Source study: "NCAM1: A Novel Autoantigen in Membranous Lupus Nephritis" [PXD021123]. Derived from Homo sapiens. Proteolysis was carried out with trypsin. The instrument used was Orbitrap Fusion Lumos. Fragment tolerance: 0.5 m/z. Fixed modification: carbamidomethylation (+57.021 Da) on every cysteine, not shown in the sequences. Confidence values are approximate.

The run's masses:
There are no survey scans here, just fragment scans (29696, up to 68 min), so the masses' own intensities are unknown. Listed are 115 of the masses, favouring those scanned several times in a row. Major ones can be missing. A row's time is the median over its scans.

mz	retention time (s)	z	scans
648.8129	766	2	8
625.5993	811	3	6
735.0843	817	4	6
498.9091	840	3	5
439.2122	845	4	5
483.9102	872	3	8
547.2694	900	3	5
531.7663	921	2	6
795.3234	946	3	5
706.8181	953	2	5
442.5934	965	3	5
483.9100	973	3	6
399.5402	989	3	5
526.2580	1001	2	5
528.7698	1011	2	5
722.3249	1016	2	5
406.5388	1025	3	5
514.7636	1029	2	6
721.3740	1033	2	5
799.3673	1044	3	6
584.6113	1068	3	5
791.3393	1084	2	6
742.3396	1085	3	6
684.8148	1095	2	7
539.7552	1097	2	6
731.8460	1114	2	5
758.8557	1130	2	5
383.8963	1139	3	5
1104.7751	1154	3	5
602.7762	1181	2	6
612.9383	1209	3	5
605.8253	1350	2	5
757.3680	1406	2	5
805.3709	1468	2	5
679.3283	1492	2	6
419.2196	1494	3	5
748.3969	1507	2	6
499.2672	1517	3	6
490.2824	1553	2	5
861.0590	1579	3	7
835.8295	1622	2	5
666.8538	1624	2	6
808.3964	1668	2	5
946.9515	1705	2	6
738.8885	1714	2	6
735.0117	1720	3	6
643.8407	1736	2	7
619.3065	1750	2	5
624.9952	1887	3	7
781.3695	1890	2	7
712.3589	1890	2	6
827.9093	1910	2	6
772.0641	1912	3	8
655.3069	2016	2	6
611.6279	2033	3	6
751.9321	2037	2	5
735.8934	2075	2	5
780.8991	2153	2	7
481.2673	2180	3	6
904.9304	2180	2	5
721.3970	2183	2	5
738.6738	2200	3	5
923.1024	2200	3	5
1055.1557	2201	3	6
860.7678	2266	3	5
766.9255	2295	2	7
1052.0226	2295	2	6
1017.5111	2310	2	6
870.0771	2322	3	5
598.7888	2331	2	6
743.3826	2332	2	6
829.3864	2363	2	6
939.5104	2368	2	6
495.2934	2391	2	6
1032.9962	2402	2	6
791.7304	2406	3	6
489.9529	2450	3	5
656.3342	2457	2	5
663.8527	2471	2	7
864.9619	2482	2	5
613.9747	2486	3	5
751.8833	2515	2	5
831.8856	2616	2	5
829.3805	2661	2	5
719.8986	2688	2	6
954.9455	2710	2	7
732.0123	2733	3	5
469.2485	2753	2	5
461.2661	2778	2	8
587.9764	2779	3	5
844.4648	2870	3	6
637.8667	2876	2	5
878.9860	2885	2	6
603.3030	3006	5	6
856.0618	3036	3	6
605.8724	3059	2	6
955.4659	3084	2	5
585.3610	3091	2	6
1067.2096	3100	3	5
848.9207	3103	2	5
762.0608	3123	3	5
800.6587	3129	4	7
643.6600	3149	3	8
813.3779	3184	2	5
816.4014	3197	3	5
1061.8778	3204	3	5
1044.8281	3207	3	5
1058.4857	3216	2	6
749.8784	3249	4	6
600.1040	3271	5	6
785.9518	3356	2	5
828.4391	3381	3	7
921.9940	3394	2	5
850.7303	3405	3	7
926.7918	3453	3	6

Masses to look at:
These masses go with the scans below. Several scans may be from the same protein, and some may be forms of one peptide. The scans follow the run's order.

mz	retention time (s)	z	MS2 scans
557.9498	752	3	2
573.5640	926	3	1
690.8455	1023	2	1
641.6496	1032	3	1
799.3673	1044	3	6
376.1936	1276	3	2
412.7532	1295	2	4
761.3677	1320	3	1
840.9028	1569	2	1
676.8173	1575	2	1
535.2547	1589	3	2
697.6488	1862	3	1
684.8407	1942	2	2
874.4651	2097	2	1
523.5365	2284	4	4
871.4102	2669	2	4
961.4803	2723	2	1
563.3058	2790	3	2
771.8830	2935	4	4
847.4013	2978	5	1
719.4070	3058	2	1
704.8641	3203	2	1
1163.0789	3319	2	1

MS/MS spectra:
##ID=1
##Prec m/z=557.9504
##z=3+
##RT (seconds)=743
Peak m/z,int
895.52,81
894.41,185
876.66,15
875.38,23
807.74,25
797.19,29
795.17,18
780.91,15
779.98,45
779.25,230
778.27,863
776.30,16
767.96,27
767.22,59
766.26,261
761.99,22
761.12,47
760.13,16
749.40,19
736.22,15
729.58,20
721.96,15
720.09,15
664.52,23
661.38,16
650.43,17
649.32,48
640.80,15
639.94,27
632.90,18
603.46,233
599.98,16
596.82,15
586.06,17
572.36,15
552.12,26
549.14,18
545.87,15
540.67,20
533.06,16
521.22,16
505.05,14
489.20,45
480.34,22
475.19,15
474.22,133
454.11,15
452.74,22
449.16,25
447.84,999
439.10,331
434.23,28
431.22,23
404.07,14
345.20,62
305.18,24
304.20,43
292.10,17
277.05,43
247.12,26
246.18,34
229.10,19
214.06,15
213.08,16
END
Proposed sequence: TLKSFSMVDSSISNR [high, 95%]
Peak labels:
m/z 447.84: b8(2+)
m/z 778.27: y7
m/z 439.10: y8(2+)
m/z 779.25: y7 M+1
m/z 894.41: b8
m/z 895.52: b8 M+1
m/z 489.20: y4
m/z 552.12: p-H2O(3+)

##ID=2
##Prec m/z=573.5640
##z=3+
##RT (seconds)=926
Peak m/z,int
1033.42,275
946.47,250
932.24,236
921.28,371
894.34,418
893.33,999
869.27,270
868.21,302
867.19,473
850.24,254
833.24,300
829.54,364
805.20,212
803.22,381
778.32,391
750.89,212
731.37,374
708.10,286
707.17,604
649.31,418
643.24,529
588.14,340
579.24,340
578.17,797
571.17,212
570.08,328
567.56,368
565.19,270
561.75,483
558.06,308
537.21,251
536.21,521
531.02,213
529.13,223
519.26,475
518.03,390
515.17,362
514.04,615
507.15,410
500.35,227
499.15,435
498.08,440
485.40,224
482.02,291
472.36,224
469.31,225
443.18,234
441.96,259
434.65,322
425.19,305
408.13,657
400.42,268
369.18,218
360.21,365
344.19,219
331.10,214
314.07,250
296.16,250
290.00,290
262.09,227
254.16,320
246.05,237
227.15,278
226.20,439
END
Proposed sequence: ESDQGAYTCEAM(ox)NAR [very high, 99%]
Peak labels:
m/z 578.17: y5
m/z 707.17: y6
m/z 867.19: y7
m/z 507.15: y4
m/z 567.56: p-H2O(3+)
m/z 360.21: y3
m/z 579.24: y5 M+1
m/z 588.14: b6
m/z 434.65: y7(2+)
m/z 868.21: y7 M+1
m/z 708.10: y6 M+1
m/z 850.24: y7-NH3
m/z 314.07: b3-H2O
m/z 246.05: y2

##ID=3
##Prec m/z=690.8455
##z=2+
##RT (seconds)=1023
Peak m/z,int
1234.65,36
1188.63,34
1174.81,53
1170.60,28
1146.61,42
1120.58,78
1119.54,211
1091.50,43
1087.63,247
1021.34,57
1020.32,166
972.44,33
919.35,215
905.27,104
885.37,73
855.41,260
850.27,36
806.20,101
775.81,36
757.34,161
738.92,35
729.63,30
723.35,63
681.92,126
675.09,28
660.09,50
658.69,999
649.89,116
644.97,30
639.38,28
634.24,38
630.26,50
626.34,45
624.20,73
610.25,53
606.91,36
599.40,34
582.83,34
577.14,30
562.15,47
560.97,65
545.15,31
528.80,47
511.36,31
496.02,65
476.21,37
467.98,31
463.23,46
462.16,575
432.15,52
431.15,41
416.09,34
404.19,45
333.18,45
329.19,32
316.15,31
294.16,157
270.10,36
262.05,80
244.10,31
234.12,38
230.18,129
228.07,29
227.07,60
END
Proposed sequence: K(me)FGDPVVQSDM(ox)K [low, 55%]; alternatively KFGD(me)PVVQSDM(ox)K [very low, 30%]; alternatively other [very low, 15%]
Positional isomers that this scan does not fully resolve.
Peak labels under the best match:
m/z 658.69: b6
m/z 462.16: b4
m/z 1087.63: b10
m/z 919.35: y8
m/z 757.34: b7
m/z 294.16: y2
m/z 681.92: p-H2O(2+)
m/z 262.05: a2
m/z 885.37: b8
m/z 624.20: y5
m/z 496.02: y4
m/z 723.35: y6
m/z 630.26: a6
m/z 463.23: b4 M+1
m/z 1091.50: y10
m/z 1234.65: b11
m/z 972.44: b9
m/z 329.19: b3-H2O

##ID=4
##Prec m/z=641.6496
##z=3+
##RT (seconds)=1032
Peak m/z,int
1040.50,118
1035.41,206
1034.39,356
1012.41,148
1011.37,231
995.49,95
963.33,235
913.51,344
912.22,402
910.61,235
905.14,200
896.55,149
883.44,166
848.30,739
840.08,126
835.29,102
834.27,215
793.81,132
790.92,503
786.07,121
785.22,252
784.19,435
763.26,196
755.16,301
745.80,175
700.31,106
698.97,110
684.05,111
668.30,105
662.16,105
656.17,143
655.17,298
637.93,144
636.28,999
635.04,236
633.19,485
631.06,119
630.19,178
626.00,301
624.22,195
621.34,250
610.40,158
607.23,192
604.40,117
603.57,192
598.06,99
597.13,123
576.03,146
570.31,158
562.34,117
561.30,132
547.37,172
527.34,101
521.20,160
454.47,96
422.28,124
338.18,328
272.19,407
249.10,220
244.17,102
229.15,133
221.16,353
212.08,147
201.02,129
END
Proposed sequence: NNDALRQAKQESTEYR [very high, 99%]
Peak labels:
m/z 848.30: y14(2+)
m/z 784.19: y6
m/z 912.22: y7
m/z 338.18: y2
m/z 755.16: y12(2+)
m/z 655.17: y5
m/z 785.22: y6 M+1
m/z 635.04: b11(2+)
m/z 1011.37: b9
m/z 905.14: y15(2+)
m/z 883.44: b8
m/z 570.31: b10(2+)
m/z 1012.41: b9 M+1
m/z 656.17: y5 M+1
m/z 561.30: b10-H2O(2+)
m/z 201.02: a2
m/z 1040.50: y8

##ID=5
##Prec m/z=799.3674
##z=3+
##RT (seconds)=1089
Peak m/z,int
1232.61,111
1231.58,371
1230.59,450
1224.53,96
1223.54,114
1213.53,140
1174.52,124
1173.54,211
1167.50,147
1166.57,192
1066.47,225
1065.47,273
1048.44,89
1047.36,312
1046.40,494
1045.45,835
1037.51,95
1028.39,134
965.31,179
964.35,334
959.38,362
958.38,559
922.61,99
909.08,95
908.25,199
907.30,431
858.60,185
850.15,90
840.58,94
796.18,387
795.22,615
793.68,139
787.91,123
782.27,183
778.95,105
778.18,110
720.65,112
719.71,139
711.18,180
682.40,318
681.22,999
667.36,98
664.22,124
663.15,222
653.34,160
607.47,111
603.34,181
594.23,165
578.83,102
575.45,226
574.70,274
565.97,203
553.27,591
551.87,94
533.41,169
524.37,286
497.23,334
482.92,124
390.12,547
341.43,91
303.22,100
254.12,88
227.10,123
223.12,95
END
Proposed sequence: RPGGEPSPEGTTGQSYNQYSQR [very high, 99%]
Peak labels:
m/z 681.22: y5 or b7
m/z 1045.45: y8
m/z 795.22: y6
m/z 553.27: y4
m/z 958.38: y7
m/z 390.12: y3
m/z 1046.40: y8 M+1
m/z 1230.59: y10
m/z 907.30: b9
m/z 796.18: y6 M+1
m/z 1231.58: y10 M+1
m/z 959.38: y7 M+1
m/z 497.23: b5
m/z 964.35: b10
m/z 524.37: b11-H2O(2+)
m/z 574.70: b12-H2O(2+)
m/z 1065.47: b11
m/z 1066.47: b11 M+1
m/z 1173.54: y9
m/z 908.25: b9 M+1
m/z 1166.57: b12
m/z 858.60: y15(2+) or b17(2+)
m/z 603.34: b13-H2O(2+)
m/z 965.31: b10 M+1
m/z 533.41: b11(2+)
m/z 594.23: b6
m/z 1167.50: b12 M+1
m/z 1213.53: y10-NH3
m/z 719.71: b15(2+)
m/z 793.68: p-H2O(3+)
m/z 1028.39: y8-NH3
m/z 1174.52: y9 M+1
m/z 482.92: b10(2+)
m/z 1223.54: b13
m/z 303.22: y2
m/z 922.61: b18(2+)
m/z 667.36: b14-H2O(2+)
m/z 1224.53: b13 M+1
m/z 341.43: b7(2+) or y5(2+)
m/z 254.12: b2

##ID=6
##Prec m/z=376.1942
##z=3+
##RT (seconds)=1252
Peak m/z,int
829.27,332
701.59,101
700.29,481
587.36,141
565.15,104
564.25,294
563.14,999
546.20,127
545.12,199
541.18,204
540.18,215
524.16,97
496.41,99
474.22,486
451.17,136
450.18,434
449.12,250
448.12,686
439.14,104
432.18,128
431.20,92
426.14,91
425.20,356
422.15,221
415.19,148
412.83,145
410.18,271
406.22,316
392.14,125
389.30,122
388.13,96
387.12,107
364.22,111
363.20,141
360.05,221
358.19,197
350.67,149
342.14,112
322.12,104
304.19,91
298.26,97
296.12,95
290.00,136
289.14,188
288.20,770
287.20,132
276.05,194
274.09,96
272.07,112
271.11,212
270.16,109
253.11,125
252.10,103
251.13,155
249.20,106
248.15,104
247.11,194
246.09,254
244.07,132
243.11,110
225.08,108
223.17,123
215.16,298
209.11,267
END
Proposed sequence: ALLECDHLR [very high, 98%]
Peak labels:
m/z 288.20: y2
m/z 700.29: y5
m/z 425.20: y3
m/z 829.27: y6
m/z 540.18: y4
m/z 350.67: y5(2+)
m/z 415.19: y6(2+)
m/z 270.16: a3 or y2-H2O
m/z 298.26: b3
m/z 426.14: y3 M+1

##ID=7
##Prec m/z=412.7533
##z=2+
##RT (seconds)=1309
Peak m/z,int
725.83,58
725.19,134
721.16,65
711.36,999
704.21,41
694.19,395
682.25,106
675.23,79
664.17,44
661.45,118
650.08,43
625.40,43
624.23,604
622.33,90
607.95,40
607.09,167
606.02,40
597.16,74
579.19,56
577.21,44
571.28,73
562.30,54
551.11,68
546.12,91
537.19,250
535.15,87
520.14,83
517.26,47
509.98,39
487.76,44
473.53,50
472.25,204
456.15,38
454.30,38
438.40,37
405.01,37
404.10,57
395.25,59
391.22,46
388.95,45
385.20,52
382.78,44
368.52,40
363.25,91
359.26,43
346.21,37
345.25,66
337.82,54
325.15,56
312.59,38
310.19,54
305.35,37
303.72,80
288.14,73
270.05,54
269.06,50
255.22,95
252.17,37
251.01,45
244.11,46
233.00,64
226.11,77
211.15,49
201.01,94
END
Proposed sequence: (ac)-AGGVLPLR [high, 85%]; alternatively other [very low, 15%]
Peak labels:
m/z 711.36: y7
m/z 537.19: b6
m/z 622.33: a7
m/z 288.14: y2
m/z 385.20: y3

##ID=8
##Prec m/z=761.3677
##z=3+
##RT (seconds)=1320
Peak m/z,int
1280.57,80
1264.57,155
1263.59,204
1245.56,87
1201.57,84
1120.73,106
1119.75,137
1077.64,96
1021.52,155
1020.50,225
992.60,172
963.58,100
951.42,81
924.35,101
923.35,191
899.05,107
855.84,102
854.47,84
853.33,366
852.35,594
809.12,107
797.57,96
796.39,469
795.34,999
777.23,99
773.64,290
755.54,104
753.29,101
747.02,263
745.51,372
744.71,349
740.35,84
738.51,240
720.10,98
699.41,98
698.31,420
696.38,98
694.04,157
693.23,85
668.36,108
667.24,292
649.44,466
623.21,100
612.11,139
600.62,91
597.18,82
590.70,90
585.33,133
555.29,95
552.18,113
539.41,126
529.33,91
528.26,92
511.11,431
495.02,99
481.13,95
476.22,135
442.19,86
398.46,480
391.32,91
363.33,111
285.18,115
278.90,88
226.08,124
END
Proposed sequence: GPM(ox)GPKGGPGAPGAPGPKGESGDYK [high, 90%]
Peak labels:
m/z 795.34: b9
m/z 852.35: b10
m/z 398.46: b9(2+)
m/z 796.39: b9 M+1
m/z 511.11: b12(2+)
m/z 698.31: y6 or b8
m/z 853.33: b10 M+1
m/z 744.71: y16(2+)
m/z 1020.50: b12
m/z 923.35: b11
m/z 1021.52: b12 M+1
m/z 539.41: b13(2+)
m/z 285.18: y5(2+)
m/z 552.18: y5-NH3
m/z 924.35: b11 M+1
m/z 1245.56: b15
m/z 442.19: y8(2+)

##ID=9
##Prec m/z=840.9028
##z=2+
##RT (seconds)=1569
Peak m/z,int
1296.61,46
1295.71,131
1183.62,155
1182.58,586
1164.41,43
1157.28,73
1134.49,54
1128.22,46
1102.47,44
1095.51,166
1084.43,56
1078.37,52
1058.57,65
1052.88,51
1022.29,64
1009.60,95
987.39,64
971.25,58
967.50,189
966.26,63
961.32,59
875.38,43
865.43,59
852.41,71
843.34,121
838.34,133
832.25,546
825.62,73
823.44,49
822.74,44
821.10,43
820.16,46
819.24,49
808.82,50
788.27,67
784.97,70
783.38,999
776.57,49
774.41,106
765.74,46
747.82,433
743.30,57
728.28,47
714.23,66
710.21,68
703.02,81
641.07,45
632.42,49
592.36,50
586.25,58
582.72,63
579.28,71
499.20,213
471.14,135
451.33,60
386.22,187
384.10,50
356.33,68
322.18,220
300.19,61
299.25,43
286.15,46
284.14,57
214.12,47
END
Proposed sequence: no confident match

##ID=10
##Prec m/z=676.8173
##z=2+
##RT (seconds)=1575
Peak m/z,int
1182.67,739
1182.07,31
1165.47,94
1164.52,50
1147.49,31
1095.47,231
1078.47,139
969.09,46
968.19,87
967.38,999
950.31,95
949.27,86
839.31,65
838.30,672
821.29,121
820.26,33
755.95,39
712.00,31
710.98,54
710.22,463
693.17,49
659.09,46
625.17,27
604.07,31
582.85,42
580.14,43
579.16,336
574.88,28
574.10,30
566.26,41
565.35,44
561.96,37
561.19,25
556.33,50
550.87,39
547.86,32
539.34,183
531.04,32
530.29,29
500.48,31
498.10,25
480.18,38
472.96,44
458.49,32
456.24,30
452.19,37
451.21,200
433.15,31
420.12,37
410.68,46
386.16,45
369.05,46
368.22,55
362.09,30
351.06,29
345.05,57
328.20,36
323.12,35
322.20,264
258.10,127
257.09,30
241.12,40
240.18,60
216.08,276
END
Proposed sequence: GISQEQMQEFR [very high, 99%]
Peak labels:
m/z 967.38: y7
m/z 1182.67: y9
m/z 838.30: y6
m/z 710.22: y5
m/z 579.16: y4
m/z 322.20: y2
m/z 1095.47: y8
m/z 451.21: y3
m/z 539.34: y8-H2O(2+)
m/z 1078.47: y8-NH3
m/z 258.10: b3
m/z 821.29: y6-NH3
m/z 950.31: y7-NH3
m/z 1165.47: y9-NH3
m/z 968.19: y7 M+1
m/z 839.31: y6 M+1
m/z 240.18: b3-H2O
m/z 368.22: b4-H2O
m/z 1164.52: y9-H2O
m/z 693.17: y5-NH3
m/z 386.16: b4
m/z 580.14: y4 M+1
m/z 452.19: y3 M+1
m/z 820.26: y6-H2O
m/z 433.15: y3-H2O
m/z 625.17: b6-H2O
m/z 561.19: y4-H2O
m/z 498.10: b5-NH3

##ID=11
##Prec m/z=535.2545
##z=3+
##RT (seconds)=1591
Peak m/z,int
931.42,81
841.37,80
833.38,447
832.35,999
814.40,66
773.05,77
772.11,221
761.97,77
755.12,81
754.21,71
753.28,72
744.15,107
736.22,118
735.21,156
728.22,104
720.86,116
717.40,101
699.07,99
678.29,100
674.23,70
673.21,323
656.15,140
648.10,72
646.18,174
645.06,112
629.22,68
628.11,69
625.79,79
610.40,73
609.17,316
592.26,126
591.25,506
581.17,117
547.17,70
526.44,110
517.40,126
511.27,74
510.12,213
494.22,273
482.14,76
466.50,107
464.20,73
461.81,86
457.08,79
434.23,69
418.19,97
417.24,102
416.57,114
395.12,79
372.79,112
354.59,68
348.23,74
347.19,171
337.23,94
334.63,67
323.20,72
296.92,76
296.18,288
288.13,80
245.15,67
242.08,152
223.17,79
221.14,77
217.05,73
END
Proposed sequence: RDQEGSVGPSDFGPR [high, 85%]; alternatively RDQEGSVPGSDFGPR [very low, 5%]
These differ by one swap of neighbours.
Peak labels under the best match:
m/z 832.35: y8
m/z 591.25: y5
m/z 833.38: y8 M+1
m/z 673.21: b6
m/z 296.18: y5(2+)
m/z 772.11: b7
m/z 510.12: y10(2+)
m/z 656.15: b6-NH3
m/z 592.26: y5 M+1
m/z 416.57: y8(2+)
m/z 466.50: y9(2+)
m/z 678.29: y6
m/z 337.23: b6(2+)
m/z 931.42: y9
m/z 773.05: b7 M+1
m/z 674.23: b6 M+1

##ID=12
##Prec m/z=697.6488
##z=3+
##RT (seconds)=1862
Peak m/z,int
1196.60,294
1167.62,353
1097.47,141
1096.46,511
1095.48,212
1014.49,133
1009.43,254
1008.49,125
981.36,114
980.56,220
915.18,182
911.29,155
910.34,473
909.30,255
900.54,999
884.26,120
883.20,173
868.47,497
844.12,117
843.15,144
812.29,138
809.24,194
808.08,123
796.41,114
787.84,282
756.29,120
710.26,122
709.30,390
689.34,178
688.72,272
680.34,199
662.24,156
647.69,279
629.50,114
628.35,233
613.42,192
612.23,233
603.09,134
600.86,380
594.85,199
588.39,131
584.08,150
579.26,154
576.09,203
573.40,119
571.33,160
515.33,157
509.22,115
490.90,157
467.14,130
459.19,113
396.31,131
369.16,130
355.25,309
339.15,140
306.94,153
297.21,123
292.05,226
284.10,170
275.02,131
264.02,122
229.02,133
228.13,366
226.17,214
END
Proposed sequence: EAFEEMEGTSPSSPPPSGVR [high, 90%]
Peak labels:
m/z 900.54: b18-H2O(2+)
m/z 709.30: y7
m/z 355.25: y7(2+)
m/z 909.30: b18(2+)
m/z 612.23: y6
m/z 980.56: y10
m/z 883.20: y9
m/z 490.90: y10(2+)
m/z 515.33: y5
m/z 808.08: y16(2+)
m/z 710.26: y7 M+1
m/z 884.26: y9 M+1
m/z 796.41: y8
m/z 459.19: b4-H2O

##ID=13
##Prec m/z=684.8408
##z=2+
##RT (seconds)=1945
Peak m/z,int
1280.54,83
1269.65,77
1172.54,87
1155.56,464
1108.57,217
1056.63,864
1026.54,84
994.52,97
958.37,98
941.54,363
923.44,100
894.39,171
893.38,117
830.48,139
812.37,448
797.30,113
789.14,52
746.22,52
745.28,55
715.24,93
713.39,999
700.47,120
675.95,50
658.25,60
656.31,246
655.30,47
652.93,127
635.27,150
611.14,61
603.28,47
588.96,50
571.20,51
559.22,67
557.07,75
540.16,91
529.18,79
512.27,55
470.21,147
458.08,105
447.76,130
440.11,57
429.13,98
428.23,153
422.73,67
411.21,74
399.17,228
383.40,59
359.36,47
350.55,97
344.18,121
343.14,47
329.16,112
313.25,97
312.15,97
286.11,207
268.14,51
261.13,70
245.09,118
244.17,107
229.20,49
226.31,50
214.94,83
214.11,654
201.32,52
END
Proposed sequence: no peptide assigned

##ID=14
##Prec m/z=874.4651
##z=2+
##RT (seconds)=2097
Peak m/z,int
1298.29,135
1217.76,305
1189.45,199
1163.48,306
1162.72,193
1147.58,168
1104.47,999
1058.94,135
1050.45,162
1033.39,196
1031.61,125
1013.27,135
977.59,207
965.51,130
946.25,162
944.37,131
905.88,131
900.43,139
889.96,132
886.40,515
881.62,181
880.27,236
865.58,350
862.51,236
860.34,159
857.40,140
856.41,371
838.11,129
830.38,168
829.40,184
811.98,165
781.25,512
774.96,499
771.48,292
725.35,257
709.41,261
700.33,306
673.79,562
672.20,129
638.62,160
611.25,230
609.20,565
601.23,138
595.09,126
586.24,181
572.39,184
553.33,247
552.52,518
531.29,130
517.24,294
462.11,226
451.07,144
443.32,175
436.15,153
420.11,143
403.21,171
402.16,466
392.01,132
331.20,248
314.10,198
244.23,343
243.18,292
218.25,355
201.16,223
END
Proposed sequence: AQTK(me)EQADFAIEALAK [moderate, 80%]; alternatively AQTK(me)EQADFALEALAK [very low, 5%]
These differ only by I and L, which have the same mass.
Peak labels under the best match:
m/z 1104.47: b10
m/z 609.20: b11(2+)
m/z 673.79: b12(2+)
m/z 886.40: b8
m/z 774.96: y14(2+)
m/z 402.16: y4
m/z 218.25: y2
m/z 865.58: p-H2O(2+)
m/z 700.33: b6
m/z 517.24: b9(2+)
m/z 771.48: b7
m/z 331.20: y3
m/z 862.51: y8
m/z 977.59: y9
m/z 1033.39: b9
m/z 572.39: b5
m/z 443.32: b4
m/z 403.21: y4 M+1
m/z 531.29: y5

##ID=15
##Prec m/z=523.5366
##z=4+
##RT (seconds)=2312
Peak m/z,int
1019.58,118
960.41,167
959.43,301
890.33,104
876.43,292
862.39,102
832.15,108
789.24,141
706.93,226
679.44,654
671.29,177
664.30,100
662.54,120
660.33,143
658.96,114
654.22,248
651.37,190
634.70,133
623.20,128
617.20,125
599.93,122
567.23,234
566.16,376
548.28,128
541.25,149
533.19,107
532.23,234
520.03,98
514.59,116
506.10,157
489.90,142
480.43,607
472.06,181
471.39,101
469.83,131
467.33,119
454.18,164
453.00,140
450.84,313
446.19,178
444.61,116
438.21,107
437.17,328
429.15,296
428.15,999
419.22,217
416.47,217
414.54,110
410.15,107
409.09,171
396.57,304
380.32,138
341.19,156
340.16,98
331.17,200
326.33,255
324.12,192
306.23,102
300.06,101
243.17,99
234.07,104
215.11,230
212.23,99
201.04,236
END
Proposed sequence: LEGHELPNELPAHLLPPSK [very high, 99%]
Peak labels:
m/z 428.15: y4
m/z 679.44: b6
m/z 480.43: y9(2+)
m/z 566.16: b5
m/z 437.17: b4
m/z 396.57: y7(2+)
m/z 959.43: y9
m/z 429.15: y4 M+1
m/z 654.22: y6
m/z 706.93: y13(2+)
m/z 331.17: y3
m/z 960.41: y9 M+1
m/z 541.25: y5
m/z 1019.58: b9
m/z 438.21: b4 M+1
m/z 234.07: y2
m/z 890.33: b8
m/z 862.39: y8
m/z 300.06: b3
m/z 243.17: b2
m/z 340.16: b6(2+)

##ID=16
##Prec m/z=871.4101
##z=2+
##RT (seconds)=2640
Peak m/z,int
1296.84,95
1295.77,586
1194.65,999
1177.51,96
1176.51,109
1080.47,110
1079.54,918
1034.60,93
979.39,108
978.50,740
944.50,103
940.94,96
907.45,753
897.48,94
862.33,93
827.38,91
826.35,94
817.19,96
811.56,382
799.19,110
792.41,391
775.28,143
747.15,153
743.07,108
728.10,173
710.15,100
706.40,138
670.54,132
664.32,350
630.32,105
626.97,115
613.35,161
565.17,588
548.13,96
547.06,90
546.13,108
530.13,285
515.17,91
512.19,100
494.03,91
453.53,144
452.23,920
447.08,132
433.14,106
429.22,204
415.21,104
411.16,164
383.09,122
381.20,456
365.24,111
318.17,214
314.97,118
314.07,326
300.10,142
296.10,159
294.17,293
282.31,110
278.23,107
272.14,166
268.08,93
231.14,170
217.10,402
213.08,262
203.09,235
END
Proposed sequence: ETTDTDTADQVIASFK [very high, 99%]
Peak labels:
m/z 1194.65: y11
m/z 452.23: y4
m/z 1079.54: y10
m/z 907.45: y8
m/z 978.50: y9
m/z 565.17: y5
m/z 1295.77: y12
m/z 381.20: y3
m/z 792.41: y7
m/z 664.32: y6
m/z 314.07: b3-H2O
m/z 294.17: y2
m/z 530.13: b5-H2O
m/z 213.08: b2-H2O
m/z 203.09: a2
m/z 429.22: b4-H2O
m/z 231.14: b2
m/z 447.08: b4
m/z 1080.47: y10 M+1
m/z 979.39: y9 M+1
m/z 548.13: b5
m/z 1296.84: y12 M+1
m/z 862.33: p-H2O(2+)

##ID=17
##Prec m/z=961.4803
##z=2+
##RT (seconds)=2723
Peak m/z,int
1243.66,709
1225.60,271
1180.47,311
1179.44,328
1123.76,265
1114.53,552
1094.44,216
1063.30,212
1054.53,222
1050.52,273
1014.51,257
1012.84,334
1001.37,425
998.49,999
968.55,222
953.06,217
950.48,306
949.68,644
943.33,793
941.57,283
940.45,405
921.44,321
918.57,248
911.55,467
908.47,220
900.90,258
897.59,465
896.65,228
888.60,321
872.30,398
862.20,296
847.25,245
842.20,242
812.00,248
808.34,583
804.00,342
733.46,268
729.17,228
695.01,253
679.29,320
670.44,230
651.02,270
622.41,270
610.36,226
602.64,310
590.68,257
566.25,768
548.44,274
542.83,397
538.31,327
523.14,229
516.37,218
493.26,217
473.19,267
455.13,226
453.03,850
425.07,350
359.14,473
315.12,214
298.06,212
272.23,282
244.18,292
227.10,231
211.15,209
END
Proposed sequence: ADEHILELEAEELAPSR [very high, 99%]
Peak labels:
m/z 453.03: b4
m/z 566.25: b5
m/z 1243.66: y11
m/z 808.34: b7
m/z 1114.53: y10
m/z 359.14: y3
m/z 1001.37: y9
m/z 872.30: y8
m/z 804.00: y14(2+)
m/z 921.44: b8
m/z 679.29: b6
m/z 244.18: y2-H2O
m/z 1050.52: b9
m/z 1225.60: y11-H2O
m/z 622.41: y11(2+)
m/z 298.06: b3-H2O

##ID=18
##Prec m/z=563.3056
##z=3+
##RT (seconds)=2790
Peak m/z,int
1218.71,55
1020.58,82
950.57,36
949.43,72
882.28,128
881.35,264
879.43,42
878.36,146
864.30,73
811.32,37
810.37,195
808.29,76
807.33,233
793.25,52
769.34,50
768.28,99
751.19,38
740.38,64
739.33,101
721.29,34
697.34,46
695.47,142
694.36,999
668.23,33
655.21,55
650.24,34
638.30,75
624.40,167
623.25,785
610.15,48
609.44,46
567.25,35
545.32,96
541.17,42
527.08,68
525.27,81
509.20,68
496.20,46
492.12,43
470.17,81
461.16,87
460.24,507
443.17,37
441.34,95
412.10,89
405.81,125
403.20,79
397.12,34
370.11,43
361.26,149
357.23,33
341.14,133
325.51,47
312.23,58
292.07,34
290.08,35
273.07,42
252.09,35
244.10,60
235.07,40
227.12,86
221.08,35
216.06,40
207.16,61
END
Proposed sequence: IINEPTAAAIAYGLDR [very high, 99%]
Peak labels:
m/z 694.36: y6
m/z 623.25: y5
m/z 460.24: y4
m/z 881.35: b9
m/z 807.33: y7
m/z 810.37: b8
m/z 624.40: y5 M+1
m/z 878.36: y8
m/z 695.47: y6 M+1
m/z 341.14: b3
m/z 882.28: b9 M+1
m/z 405.81: b8(2+)
m/z 739.33: b7
m/z 441.34: b9(2+)
m/z 461.16: y4 M+1
m/z 227.12: b2
m/z 1020.58: y10
m/z 470.17: b4
m/z 403.20: y3
m/z 808.29: y7 M+1
m/z 949.43: y9
m/z 740.38: b7 M+1
m/z 312.23: y5(2+)
m/z 1218.71: y12
m/z 273.07: y2-NH3
m/z 879.43: y8 M+1
m/z 811.32: b8 M+1
m/z 443.17: y4-NH3
m/z 950.57: y9 M+1
m/z 567.25: b5
m/z 290.08: y2
m/z 721.29: b7-H2O
m/z 650.24: b6-H2O
m/z 668.23: b6

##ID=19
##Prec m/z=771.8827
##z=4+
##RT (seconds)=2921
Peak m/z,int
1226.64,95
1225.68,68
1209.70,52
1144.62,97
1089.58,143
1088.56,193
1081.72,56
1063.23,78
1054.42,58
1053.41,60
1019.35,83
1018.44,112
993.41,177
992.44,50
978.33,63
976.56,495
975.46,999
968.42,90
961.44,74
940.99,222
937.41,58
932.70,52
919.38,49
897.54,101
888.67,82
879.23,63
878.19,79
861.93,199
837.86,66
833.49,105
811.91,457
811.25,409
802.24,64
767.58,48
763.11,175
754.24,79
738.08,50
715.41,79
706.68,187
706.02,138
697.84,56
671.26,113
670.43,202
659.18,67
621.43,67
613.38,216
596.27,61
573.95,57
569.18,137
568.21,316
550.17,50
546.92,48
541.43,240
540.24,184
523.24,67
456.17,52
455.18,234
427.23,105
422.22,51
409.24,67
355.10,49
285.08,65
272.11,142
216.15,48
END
Proposed sequence: unassigned

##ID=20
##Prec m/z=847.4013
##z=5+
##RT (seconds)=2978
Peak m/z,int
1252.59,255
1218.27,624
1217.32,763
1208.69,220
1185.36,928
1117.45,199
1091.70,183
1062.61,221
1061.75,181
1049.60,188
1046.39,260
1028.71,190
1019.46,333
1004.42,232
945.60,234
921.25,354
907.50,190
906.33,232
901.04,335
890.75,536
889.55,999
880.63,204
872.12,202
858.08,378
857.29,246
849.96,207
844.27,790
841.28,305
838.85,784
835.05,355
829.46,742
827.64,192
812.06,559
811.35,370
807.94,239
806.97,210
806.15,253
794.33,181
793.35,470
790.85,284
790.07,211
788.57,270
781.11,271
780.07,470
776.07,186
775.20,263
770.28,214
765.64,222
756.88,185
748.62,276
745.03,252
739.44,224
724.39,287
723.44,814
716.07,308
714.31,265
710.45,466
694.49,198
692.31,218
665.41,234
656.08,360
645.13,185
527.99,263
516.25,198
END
Proposed sequence: TPFVTHPGYDTGN(deam)GIQLPGTSGQQPSVGQQM(ox)IFEEHGFR selected as M+1 [low, 55%]; alternatively other [low, 45%]
Peak labels:
m/z 889.55: y15(2+)
m/z 723.44: b14(2+)
m/z 1217.32: y22(2+)
m/z 812.06: y22(3+)
m/z 780.07: b15(2+)
m/z 921.25: y7
m/z 665.41: b6-H2O
m/z 1062.61: b21-H2O(2+)
m/z 516.25: y4
m/z 645.13: y5

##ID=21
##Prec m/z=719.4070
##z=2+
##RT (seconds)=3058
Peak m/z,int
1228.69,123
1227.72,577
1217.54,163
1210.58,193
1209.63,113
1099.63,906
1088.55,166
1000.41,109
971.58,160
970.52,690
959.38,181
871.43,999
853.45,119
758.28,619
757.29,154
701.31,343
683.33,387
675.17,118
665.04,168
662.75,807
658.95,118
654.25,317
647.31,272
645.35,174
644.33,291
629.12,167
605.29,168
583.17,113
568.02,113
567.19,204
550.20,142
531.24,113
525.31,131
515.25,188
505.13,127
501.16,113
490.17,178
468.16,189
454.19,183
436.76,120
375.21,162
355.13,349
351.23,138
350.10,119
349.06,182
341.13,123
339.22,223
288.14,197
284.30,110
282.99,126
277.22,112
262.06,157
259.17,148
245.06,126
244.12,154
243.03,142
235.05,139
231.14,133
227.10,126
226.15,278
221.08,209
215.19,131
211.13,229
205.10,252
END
Proposed sequence: LPKNINGTDPIQK [high, 95%]
Peak labels:
m/z 1099.63: y10
m/z 662.75: y12(2+)
m/z 758.28: y7
m/z 1227.72: y11
m/z 701.31: y6
m/z 211.13: b2
m/z 339.22: b3
m/z 351.23: y6(2+)
m/z 1228.69: y11 M+1
m/z 436.76: y8(2+)
m/z 1209.63: y11-H2O

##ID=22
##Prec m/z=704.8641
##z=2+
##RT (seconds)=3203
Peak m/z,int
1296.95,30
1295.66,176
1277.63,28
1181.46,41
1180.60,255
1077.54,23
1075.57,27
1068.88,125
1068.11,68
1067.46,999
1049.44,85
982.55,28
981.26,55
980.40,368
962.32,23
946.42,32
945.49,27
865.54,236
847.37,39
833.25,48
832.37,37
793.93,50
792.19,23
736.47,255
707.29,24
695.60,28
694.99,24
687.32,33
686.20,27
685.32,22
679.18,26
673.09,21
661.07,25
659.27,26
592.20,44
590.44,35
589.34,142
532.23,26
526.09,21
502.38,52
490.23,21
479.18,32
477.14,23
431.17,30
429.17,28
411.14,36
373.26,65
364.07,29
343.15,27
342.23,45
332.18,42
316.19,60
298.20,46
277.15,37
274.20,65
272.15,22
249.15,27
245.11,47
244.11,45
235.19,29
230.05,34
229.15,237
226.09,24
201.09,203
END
Proposed sequence: unidentified

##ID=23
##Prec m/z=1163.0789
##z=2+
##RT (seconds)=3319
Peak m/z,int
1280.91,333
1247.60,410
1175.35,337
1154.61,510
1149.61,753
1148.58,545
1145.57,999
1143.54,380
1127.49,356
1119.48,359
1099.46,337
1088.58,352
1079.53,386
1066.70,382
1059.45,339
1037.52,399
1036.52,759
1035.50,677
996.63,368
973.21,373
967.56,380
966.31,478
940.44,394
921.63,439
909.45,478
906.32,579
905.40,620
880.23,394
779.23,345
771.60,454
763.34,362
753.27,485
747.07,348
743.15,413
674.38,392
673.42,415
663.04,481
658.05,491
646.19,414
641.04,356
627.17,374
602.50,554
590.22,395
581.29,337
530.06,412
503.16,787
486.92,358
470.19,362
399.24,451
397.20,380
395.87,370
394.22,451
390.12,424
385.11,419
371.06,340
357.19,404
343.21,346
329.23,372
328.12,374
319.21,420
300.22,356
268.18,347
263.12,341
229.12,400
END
Against scan 16, this peptide measures about 583.34 Da heavier. Shifted by that mass: that scan's y4 to 1035.50 (y10 here), y5 to 1148.58 (y11 here), y6 to 1247.60 (y12 here).
Proposed sequence: ETTDTDTADQVIASFKVLAGDK [high, 90%]
Peak labels:
m/z 503.16: y5
m/z 1035.50: y10
m/z 1148.58: y11
m/z 663.04: b6
m/z 390.12: y4
m/z 319.21: y3
m/z 1247.60: y12

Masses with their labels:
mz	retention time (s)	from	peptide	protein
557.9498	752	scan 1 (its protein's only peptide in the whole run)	TLKSFSMVDSSISNR	ATOSA (rests on one peptide)
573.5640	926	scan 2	ESDQGAYTCEAM(ox)NAR	HSPG2
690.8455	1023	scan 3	K(me)FGDPVVQSDM(ox)K (site uncertain)	HSPA1A
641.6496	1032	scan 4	NNDALRQAKQESTEYR	VIM
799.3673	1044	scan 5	RPGGEPSPEGTTGQSYNQYSQR	FN1
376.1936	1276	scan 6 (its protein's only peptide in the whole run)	ALLECDHLR	SLC2A9 (rests on one peptide)
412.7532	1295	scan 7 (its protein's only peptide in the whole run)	(ac)-AGGVLPLR	TM2D3 (rests on one peptide)
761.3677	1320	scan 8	GPM(ox)GPKGGPGAPGAPGPKGESGDYK	C1QB
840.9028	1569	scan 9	unknown	-
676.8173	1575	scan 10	GISQEQMQEFR	ACTN4
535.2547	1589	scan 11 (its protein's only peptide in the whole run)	RDQEGSVGPSDFGPR	MLXIPL (rests on one peptide)
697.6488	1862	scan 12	EAFEEMEGTSPSSPPPSGVR	TNS1
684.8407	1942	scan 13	unknown	-
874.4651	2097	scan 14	AQTK(me)EQADFAIEALAK (I or L uncertain)	MYH9 (or a close relative)
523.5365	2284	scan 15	LEGHELPNELPAHLLPPSK	EHD3
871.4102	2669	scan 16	ETTDTDTADQVIASFK	ACTN4
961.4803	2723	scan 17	ADEHILELEAEELAPSR	EXOC3L2
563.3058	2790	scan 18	IINEPTAAAIAYGLDR	HSPA1A (or a close relative)
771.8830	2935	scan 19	unknown	-
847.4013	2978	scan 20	TPFVTHPGYDTGN(deam)GIQLPGTSGQQPSVGQQM(ox)IFEEHGFR selected as M+1 (uncertain)	FN1, if the peptide is right
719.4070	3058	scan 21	LPKNINGTDPIQK	ANO6
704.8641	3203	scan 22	unknown	-
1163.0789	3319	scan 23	ETTDTDTADQVIASFKVLAGDK	ACTN4

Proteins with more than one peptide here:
- Scans 3 and 18: 2 peptides of Heat shock 70 kDa protein 1A (HSPA1A, P0DMV8). These scans cover residues 77-88 and 172-187 of its 641 residues. 1 of the peptides could also come from a close relative.
- Scans 10, 16 and 23: 3 peptides of Alpha-actinin-4 (ACTN4, O43707). These scans cover residues 761-771 and 838-859 of its 911 residues.